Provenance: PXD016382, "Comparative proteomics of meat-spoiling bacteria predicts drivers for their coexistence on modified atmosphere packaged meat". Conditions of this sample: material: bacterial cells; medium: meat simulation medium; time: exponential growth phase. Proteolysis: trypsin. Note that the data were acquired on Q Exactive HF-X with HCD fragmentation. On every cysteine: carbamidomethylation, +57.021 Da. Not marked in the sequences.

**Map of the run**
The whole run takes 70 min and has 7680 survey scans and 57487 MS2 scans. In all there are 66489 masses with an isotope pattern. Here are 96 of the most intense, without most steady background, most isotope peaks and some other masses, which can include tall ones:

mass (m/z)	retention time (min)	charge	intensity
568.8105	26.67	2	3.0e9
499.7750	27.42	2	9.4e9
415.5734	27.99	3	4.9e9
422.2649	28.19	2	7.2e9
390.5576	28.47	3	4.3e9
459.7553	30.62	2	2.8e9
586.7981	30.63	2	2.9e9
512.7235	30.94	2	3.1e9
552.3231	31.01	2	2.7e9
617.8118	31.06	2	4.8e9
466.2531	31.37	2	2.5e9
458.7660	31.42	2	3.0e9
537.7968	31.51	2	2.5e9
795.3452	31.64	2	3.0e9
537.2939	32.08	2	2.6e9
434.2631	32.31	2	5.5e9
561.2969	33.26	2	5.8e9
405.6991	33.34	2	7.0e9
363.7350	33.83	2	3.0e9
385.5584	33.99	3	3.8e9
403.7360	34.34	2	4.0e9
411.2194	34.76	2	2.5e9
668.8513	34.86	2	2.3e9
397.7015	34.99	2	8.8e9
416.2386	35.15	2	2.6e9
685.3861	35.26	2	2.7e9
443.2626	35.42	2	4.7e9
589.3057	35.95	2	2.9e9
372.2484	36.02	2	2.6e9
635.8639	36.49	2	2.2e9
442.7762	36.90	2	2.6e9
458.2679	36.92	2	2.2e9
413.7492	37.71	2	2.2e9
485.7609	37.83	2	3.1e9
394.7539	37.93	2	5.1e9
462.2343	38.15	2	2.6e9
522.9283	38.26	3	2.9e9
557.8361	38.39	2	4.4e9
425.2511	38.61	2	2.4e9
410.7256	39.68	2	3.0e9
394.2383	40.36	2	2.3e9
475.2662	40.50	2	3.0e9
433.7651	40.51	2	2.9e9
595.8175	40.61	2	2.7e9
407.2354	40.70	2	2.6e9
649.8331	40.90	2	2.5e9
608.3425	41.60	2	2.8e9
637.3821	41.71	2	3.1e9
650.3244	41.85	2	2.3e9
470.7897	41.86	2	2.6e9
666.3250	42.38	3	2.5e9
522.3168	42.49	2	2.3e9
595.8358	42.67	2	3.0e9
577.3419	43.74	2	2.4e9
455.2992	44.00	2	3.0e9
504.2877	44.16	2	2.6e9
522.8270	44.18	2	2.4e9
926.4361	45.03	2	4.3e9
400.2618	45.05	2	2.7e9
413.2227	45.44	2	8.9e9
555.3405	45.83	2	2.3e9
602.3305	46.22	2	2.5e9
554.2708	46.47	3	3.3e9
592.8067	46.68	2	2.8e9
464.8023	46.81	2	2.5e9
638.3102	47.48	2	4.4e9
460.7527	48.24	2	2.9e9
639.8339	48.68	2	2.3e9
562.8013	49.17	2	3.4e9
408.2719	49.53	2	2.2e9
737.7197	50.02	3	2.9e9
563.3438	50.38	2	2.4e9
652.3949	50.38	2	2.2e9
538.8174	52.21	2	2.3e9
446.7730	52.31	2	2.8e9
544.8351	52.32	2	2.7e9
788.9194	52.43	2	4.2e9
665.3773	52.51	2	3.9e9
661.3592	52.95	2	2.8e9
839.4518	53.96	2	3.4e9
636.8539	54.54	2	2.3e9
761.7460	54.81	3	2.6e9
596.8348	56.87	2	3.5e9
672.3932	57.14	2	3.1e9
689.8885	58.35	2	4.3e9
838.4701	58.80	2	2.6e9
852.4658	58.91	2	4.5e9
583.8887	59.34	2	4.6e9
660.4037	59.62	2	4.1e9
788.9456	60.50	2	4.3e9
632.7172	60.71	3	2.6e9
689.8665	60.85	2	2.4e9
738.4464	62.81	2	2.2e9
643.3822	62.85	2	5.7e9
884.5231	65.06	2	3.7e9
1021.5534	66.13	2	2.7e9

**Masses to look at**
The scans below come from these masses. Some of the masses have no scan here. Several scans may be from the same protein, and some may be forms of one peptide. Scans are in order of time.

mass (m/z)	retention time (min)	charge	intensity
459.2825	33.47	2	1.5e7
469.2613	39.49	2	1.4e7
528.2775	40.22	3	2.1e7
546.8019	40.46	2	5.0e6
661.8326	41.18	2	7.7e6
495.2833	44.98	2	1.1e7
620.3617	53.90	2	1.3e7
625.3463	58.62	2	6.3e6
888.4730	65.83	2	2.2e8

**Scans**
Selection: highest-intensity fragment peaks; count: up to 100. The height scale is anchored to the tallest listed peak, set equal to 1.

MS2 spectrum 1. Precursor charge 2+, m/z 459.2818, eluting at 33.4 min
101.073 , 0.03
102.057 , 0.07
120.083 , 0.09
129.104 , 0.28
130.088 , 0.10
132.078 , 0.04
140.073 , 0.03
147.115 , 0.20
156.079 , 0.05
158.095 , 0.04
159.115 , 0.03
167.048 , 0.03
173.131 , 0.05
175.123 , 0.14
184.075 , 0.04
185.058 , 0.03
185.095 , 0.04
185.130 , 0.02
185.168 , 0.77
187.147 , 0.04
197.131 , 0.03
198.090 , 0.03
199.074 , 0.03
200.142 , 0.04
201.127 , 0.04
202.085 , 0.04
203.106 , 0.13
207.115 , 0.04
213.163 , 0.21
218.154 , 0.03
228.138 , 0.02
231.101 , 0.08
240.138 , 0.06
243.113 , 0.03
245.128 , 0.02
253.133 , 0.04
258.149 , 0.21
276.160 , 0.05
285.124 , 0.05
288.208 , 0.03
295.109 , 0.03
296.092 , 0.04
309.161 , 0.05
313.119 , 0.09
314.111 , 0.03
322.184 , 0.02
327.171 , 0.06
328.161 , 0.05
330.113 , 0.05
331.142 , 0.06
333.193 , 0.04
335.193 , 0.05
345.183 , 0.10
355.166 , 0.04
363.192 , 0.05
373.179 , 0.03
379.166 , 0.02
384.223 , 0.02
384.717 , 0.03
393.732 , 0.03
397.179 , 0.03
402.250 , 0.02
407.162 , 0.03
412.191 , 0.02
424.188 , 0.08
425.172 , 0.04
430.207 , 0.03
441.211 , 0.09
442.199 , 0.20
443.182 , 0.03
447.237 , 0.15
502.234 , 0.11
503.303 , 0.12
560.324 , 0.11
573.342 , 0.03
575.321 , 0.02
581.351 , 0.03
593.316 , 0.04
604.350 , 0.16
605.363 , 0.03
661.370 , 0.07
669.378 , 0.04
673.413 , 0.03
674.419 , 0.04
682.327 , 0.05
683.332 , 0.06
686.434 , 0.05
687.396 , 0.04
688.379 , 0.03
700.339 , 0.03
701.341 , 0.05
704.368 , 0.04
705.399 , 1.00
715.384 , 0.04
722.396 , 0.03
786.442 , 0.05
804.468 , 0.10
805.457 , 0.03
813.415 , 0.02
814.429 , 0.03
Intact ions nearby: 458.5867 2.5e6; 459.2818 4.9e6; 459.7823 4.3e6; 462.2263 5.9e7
Peak labels: 175.123 (y(1)) | 288.208 (y(2)) | 402.250 (y(3)) | 503.303 (y(4)) | 604.350 (y(5)) | 705.399 (y(6)) | 804.468 (y(7)) | 213.163 (b(2)) | 158.095 (y(1)-NH3) | 393.732 (y(7)-H2O^2) | 185.168 (a(2))
Call: LVTTTNLR
Probability: 99%
Alternative assignments: none close
Protein: DNA repair protein RecN (recN, A0A1D2LNW0)
Probably co-isolated: ERTDPTLLNASR (3+), giving 333.193 (y(3)) | 447.237 (y(4)) | 502.234 (b(4)) | 560.324 (y(5)) | 673.413 (y(6)) | 700.339 (b(6))

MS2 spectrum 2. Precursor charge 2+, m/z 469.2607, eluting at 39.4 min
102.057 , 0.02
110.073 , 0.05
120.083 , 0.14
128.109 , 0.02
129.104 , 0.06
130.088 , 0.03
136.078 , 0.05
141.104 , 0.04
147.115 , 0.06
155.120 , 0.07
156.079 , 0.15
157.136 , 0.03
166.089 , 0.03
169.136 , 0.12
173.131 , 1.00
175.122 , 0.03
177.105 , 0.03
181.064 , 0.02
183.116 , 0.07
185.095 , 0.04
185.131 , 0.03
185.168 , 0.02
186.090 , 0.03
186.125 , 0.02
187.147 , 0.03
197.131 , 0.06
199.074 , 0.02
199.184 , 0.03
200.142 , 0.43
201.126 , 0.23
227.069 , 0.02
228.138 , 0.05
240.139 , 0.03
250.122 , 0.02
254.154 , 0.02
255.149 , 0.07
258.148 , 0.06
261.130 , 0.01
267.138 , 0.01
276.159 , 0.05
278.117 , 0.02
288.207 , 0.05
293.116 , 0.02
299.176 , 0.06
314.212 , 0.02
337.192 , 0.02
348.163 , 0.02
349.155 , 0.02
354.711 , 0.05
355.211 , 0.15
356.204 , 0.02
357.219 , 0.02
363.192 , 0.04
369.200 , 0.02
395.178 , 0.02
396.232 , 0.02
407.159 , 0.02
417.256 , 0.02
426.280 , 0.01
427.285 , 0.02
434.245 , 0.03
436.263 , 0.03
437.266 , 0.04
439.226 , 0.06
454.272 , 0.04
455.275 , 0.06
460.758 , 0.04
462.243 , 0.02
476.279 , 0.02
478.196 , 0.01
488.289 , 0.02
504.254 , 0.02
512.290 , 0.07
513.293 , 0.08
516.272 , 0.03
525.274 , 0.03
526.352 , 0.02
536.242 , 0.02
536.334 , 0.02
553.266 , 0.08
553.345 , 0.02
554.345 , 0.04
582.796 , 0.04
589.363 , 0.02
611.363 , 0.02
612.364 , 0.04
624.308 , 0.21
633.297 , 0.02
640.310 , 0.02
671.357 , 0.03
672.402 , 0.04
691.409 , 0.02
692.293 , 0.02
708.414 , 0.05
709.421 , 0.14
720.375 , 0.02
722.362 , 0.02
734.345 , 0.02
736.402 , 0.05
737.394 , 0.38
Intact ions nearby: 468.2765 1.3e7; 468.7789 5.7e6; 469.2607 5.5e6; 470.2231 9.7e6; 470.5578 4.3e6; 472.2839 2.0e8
Peak labels: 147.115 (y(1)) | 276.159 (y(2)) | 439.226 (y(3)) | 553.266 (y(4)) | 624.308 (y(5)) | 737.394 (y(6)) | 369.200 (y(6)^2) | 201.126 (b(2)) | 314.212 (b(3)) | 129.104 (y(1)-H2O) | 130.088 (y(1)-NH3) | 258.148 (y(2)-H2O) | 536.242 (y(4)-NH3) | 183.116 (b(2)-H2O) | 173.131 (a(2)) | 299.176 (internal-LAN) | 349.155 (internal-ANY) | 407.159 (internal-NYE) | 462.243 (internal-LANY) | 102.057 (E immonium) | 136.078 (Y immonium)
Call: SLLANYEK
Probability: 99%
Alternative assignments: none close
Protein: DNA repair protein RecN (recN, A0A1D2LNW0)

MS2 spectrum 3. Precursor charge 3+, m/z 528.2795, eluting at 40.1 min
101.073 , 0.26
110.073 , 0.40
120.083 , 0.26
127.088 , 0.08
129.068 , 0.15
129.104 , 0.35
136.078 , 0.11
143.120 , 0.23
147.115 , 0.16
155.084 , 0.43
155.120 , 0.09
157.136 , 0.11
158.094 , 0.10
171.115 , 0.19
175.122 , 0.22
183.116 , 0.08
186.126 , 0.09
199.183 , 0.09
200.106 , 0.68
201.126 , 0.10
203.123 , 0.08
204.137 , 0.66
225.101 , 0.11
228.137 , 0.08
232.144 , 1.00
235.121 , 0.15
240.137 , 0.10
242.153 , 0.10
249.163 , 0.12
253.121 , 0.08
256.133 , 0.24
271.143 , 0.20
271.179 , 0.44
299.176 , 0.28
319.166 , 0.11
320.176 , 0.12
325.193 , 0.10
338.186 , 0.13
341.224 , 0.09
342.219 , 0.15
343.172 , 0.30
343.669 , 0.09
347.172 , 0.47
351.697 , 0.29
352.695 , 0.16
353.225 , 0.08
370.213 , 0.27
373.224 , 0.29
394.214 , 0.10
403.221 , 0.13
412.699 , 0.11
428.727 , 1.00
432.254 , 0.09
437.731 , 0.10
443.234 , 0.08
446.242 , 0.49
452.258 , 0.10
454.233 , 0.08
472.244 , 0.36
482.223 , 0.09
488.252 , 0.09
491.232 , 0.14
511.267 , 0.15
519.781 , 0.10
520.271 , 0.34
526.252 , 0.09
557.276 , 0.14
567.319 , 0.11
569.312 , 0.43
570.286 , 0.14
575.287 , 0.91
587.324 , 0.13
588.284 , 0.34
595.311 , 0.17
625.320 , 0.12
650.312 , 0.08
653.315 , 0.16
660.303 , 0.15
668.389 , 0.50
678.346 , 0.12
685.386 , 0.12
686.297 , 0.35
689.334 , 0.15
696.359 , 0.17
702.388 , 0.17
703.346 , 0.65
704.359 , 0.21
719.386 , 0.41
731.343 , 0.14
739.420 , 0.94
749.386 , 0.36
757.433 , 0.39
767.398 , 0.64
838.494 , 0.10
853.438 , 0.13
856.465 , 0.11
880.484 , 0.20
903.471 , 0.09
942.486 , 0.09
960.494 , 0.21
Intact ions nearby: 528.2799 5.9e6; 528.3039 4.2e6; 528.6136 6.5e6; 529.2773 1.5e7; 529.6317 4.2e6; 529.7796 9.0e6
Peak labels: 175.122 (y(1)) | 232.144 (y(2)) | 347.172 (y(3)) | 446.242 (y(4)) | 575.287 (y(5)) | 703.346 (y(6)) | 482.223 (b(4)) | 595.311 (b(5)) | 696.359 (b(6)) | 767.398 (b(7)) | 880.484 (b(8)) | 158.094 (y(1)-NH3) | 557.276 (y(5)-H2O) | 343.172 (y(6)-H2O^2) | 678.346 (b(6)-H2O) | 749.386 (b(7)-H2O) | 203.123 (a(2)) | 454.233 (a(4)) | 567.319 (a(5)) | 101.073 (Q immonium) | 110.073 (H immonium)
Call: VMNHLTAIQEVDGR
Probability: 99%
Alternative assignments: none close
Protein: DNA repair protein RecN (recN, A0A1D2LNW0)

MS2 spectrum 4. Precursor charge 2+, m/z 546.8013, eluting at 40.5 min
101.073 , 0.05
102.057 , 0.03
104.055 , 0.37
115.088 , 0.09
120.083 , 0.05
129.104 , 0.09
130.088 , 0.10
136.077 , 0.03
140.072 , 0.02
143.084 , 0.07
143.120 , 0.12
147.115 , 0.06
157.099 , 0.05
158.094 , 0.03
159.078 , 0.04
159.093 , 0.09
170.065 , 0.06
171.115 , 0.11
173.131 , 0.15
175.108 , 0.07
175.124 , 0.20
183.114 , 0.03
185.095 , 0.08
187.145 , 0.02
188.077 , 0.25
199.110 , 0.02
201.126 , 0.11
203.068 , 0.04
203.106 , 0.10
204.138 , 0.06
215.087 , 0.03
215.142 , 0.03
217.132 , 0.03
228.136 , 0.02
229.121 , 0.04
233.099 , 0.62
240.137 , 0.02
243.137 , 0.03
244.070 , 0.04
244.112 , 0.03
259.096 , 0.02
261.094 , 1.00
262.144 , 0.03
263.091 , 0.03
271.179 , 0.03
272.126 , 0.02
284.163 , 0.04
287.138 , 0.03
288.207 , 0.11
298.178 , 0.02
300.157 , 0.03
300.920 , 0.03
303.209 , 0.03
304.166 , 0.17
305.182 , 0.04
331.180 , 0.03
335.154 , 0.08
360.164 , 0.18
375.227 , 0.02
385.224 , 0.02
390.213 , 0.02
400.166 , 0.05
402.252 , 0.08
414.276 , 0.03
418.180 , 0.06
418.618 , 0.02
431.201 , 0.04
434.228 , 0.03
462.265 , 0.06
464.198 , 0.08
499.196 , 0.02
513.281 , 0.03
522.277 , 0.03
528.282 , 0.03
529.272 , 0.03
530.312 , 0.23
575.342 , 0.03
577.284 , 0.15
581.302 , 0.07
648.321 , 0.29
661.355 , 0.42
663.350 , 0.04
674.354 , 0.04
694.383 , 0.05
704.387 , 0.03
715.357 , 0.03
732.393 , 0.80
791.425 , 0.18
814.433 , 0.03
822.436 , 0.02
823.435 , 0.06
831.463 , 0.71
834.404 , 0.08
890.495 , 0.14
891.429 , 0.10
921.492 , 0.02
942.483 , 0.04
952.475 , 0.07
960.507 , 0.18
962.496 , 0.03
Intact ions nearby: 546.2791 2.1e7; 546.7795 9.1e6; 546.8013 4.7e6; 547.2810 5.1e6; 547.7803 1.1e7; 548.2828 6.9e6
Peak labels: 147.115 (y(1)) | 262.144 (y(2)) | 375.227 (y(3)) | 462.265 (y(4)) | 575.342 (y(5)) | 704.387 (y(6)) | 791.425 (y(7)) | 890.495 (y(8)) | 203.106 (b(2)) | 831.463 (b(8)) | 129.104 (y(1)-H2O) | 130.088 (y(1)-NH3) | 185.095 (b(2)-H2O) | 284.163 (b(3)-H2O) | 175.108 (a(2)) | 102.057 (E immonium)
Call: TTVSELSLDK
Probability: 90%
Alternative assignments: none close
Protein: DNA repair protein RecN (recN, A0A1D2LNW0)
Probably co-isolated: MEVAMQNIR (2+), giving 261.094 (b(2)) | 288.207 (y(2)) | 360.164 (b(3)) | 402.252 (y(3)) | 431.201 (b(4)) | 530.312 (y(4)) | 661.355 (y(5)) | 732.393 (y(6)) | 960.507 (y(8))

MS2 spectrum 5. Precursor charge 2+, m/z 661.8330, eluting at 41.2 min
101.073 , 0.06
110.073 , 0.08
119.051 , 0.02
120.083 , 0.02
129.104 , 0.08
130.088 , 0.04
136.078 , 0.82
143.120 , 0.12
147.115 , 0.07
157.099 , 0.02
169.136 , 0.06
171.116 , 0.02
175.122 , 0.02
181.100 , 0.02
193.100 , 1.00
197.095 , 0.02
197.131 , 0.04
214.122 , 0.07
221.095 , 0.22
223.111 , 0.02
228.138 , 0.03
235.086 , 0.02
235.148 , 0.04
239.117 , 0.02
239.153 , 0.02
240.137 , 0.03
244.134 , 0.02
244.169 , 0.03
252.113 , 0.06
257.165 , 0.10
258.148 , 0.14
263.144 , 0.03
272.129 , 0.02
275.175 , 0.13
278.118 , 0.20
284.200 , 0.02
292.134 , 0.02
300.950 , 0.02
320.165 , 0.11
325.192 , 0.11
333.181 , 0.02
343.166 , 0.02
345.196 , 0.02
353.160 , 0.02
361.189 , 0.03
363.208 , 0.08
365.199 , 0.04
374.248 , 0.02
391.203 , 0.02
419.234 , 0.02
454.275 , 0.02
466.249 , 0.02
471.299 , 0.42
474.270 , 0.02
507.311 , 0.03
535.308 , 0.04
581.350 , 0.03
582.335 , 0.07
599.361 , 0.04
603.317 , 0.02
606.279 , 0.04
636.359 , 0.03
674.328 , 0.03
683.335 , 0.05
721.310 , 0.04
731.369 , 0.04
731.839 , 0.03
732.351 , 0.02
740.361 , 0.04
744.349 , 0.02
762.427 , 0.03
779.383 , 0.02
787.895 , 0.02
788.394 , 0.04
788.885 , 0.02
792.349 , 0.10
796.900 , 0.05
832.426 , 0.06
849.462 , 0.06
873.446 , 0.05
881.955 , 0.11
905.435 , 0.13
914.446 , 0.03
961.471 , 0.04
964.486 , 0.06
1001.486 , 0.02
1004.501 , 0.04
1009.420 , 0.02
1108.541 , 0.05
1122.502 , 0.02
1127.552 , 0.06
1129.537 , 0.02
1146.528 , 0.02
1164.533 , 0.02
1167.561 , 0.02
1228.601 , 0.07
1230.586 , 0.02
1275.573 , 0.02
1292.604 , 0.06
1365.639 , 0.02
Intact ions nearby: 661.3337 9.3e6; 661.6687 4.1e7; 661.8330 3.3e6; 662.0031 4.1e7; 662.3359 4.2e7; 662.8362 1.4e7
Peak labels: 175.122 (y(1)) | 474.270 (y(4)) | 603.317 (y(5)) | 731.369 (y(6)) | 832.426 (y(7)) | 1108.541 (y(9)) | 214.122 (b(2)) | 361.189 (b(3)) | 961.471 (b(8)) | 197.095 (b(2)-NH3) | 1001.486 (b(9)-NH3) | 1129.537 (b(10)-H2O) | 101.073 (Q immonium) | 120.083 (F immonium)
Call: VNFETQELGER picked at isotope +1
Probability: 90%
Alternative assignments: none close
Protein: DNA repair protein RecN (recN, A0A1D2LNW0)

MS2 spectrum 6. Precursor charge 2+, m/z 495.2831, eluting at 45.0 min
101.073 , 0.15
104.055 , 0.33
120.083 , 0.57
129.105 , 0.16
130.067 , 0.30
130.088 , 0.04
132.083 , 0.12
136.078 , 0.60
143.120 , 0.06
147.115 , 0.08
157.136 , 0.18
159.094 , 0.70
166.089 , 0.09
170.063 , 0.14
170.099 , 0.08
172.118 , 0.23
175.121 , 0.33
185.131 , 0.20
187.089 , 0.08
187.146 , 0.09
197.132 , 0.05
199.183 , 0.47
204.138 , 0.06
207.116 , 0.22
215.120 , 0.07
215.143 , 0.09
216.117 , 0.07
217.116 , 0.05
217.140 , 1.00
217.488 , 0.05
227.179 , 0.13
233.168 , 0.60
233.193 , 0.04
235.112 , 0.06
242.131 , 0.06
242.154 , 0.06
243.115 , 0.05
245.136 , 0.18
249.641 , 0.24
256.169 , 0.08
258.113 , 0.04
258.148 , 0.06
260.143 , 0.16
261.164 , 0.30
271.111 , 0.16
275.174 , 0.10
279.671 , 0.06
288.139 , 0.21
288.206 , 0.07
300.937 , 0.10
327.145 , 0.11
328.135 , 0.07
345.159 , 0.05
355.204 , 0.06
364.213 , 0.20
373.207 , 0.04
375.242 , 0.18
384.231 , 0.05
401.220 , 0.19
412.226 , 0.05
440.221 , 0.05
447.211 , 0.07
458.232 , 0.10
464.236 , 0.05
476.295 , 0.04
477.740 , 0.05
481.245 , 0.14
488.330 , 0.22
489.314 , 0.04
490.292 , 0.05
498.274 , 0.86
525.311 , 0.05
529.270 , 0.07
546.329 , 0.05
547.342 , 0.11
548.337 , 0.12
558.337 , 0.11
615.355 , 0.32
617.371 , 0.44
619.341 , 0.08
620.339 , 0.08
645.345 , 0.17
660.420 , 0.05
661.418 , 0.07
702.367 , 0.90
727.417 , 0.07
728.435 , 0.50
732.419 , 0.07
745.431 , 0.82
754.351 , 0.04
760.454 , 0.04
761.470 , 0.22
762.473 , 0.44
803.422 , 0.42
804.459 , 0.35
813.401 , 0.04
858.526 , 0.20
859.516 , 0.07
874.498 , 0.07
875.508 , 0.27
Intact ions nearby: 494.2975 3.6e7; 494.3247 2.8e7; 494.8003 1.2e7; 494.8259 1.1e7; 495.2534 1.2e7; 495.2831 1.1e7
Peak labels: 175.121 (y(1)) | 288.206 (y(2)) | 375.242 (y(3)) | 488.330 (y(4)) | 617.371 (y(5)) | 745.431 (y(6)) | 858.526 (y(7)) | 245.136 (b(2)) | 702.367 (b(6)) | 727.417 (y(6)-H2O) | 364.213 (y(6)-H2O^2) | 217.140 (a(2)) | 458.232 (internal-QELS) | 101.073 (Q immonium) | 104.055 (M immonium)
Call: MLQELSIR
Probability: 95%
Alternative assignments: none close
Protein: DNA repair protein RecN (recN, A0A1D2LNW0)
Probably co-isolated: WTGFPPER (2+), giving 288.139 (b(2)) | 345.159 (b(3)) | 401.220 (y(3)) | 498.274 (y(4)) | 645.345 (y(5)) | 803.422 (y(7))

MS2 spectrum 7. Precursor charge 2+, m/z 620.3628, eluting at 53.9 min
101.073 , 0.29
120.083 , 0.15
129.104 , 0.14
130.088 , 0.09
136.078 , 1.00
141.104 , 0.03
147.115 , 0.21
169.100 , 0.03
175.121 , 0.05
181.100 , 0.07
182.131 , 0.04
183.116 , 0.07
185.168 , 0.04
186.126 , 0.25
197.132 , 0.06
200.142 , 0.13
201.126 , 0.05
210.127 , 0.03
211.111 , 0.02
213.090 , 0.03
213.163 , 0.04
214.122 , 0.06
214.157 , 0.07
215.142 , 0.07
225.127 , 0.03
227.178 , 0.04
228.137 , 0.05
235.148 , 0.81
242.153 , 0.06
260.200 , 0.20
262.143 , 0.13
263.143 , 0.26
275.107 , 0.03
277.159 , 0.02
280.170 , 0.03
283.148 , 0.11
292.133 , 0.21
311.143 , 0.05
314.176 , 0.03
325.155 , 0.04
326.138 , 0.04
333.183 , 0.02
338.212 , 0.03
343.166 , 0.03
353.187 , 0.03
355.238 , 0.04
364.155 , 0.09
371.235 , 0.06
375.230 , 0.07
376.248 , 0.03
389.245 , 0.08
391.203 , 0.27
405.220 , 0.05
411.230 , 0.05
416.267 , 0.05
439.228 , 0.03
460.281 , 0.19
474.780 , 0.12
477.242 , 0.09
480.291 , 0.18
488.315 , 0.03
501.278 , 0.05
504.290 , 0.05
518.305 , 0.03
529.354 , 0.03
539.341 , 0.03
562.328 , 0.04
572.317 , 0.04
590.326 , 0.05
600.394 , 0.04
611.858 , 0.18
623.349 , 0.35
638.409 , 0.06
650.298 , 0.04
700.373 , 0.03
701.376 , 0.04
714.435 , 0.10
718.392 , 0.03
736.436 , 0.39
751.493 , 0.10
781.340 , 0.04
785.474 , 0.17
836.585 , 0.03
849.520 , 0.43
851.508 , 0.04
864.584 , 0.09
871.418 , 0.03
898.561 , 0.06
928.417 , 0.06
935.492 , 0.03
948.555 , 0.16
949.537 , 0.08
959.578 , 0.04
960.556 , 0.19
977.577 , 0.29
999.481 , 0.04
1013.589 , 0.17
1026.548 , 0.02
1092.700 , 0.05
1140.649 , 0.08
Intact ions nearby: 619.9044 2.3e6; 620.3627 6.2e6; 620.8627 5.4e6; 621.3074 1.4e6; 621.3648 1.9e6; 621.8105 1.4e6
Peak labels: 147.115 (y(1)) | 260.200 (y(2)) | 389.245 (y(3)) | 460.281 (y(4)) | 623.349 (y(5)) | 736.436 (y(6)) | 849.520 (y(7)) | 977.577 (y(8)) | 1140.649 (y(9)) | 263.143 (b(2)) | 391.203 (b(3)) | 504.290 (b(4)) | 129.104 (y(1)-H2O) | 130.088 (y(1)-NH3) | 371.235 (y(3)-H2O) | 959.578 (y(8)-H2O) | 960.556 (y(8)-NH3) | 480.291 (y(8)-H2O^2) | 235.148 (a(2)) | 214.157 (internal-QL-CO) | 227.178 (internal-LL) | 242.153 (internal-QL) | 277.159 (internal-LY) | 292.133 (internal-YQ) | 314.176 (internal-AEL) | 355.238 (internal-QLL) | 364.155 (internal-YAE) | 405.220 (internal-YQL) | 477.242 (internal-LYAE) | 518.305 (internal-YQLL) | 101.073 (Q immonium) | 136.078 (Y immonium)
Call: VYQLLYAELK
Probability: 99%
Alternative assignments: none close
Protein: DNA repair protein RecN (recN, A0A1D2LNW0)
Probably co-isolated: RLPSALLLLDK (2+), giving 262.143 (y(2)) | 375.230 (y(3)) | 488.315 (y(4)) | 638.409 (b(6)) | 751.493 (b(7)) | 864.584 (b(8)) | 1092.700 (b(10))

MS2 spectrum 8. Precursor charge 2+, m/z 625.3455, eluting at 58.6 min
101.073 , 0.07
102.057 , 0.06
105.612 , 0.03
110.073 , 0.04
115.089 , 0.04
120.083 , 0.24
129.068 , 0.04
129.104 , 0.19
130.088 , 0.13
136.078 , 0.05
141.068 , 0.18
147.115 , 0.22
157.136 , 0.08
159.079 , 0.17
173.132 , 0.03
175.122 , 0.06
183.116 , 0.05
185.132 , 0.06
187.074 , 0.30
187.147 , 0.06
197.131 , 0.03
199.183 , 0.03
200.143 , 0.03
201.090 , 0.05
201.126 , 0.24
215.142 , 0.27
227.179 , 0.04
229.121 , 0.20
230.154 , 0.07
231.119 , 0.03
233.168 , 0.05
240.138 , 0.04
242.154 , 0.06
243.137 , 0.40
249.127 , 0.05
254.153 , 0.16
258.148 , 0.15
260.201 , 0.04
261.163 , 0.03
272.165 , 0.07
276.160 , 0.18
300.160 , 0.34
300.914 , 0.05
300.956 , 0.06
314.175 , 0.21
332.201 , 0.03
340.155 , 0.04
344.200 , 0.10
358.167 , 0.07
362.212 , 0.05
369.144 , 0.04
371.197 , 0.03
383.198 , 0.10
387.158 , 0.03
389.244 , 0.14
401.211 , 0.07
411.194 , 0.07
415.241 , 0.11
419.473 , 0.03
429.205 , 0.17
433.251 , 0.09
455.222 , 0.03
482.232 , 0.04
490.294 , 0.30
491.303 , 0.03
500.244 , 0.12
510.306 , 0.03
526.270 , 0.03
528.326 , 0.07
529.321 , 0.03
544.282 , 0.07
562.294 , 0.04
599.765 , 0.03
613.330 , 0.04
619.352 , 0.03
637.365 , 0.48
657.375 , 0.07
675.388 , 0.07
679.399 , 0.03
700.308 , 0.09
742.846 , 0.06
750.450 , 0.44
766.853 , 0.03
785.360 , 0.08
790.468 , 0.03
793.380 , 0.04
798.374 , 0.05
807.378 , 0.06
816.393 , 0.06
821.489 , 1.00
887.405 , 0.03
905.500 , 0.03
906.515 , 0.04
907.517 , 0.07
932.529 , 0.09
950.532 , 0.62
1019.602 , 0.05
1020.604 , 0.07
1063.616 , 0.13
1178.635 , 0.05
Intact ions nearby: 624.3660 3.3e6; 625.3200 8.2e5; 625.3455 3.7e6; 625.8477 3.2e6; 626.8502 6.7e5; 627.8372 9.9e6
Peak labels: 147.115 (y(1)) | 276.160 (y(2)) | 389.244 (y(3)) | 490.294 (y(4)) | 637.365 (y(5)) | 750.450 (y(6)) | 821.489 (y(7)) | 950.532 (y(8)) | 1063.616 (y(9)) | 187.074 (b(2)) | 300.160 (b(3)) | 429.205 (b(4)) | 500.244 (b(5)) | 613.330 (b(6)) | 129.104 (y(1)-H2O) | 130.088 (y(1)-NH3) | 258.148 (y(2)-H2O) | 619.352 (y(5)-H2O) | 932.529 (y(8)-H2O) | 411.194 (b(4)-H2O) | 482.232 (b(5)-H2O) | 159.079 (a(2)) | 272.165 (a(3)) | 401.211 (a(4)) | 157.136 (internal-AL-CO) | 185.132 (internal-AL) | 187.147 (internal-TI-CO) | 197.131 (internal-TI-H2O) | 201.090 (internal-EA) | 201.126 (internal-DL-CO) | 215.142 (internal-TI) | 229.121 (internal-DL) | 233.168 (internal-LF-CO) | 243.137 (internal-LE) | 249.127 (internal-FT) | 261.163 (internal-LF) | 314.175 (internal-LEA) | 332.201 (internal-ALF) | 340.155 (internal-DLE-H2O) | 344.200 (internal-LFT-H2O) | 358.167 (internal-DLE) | 362.212 (internal-LFT) | 433.251 (internal-ALFT) | 102.057 (E immonium) | 120.083 (F immonium)
Call: ADLEALFTIEK
Probability: 99%
Alternative assignments: none close
Protein: DNA repair protein RecN (recN, A0A1D2LNW0)

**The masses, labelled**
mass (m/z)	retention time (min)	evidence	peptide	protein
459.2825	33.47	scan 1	LVTTTNLR	recN
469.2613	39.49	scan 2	SLLANYEK	recN
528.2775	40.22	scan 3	VMNHLTAIQEVDGR	recN
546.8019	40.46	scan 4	TTVSELSLDK	recN
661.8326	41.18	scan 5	VNFETQELGER picked at isotope +1	recN
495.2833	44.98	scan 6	MLQELSIR	recN
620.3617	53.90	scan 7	VYQLLYAELK	recN
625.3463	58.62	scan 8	ADLEALFTIEK	recN
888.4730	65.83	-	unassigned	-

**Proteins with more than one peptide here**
- Scans 1, 2, 3, 4, 5, 6, 7 and 8: 8 peptides of DNA repair protein RecN (recN, A0A1D2LNW0). These scans cover residues 1-8, 62-72, 112-119, 161-170, 218-225, 250-263, 396-406 and 515-524 of its 560 residues.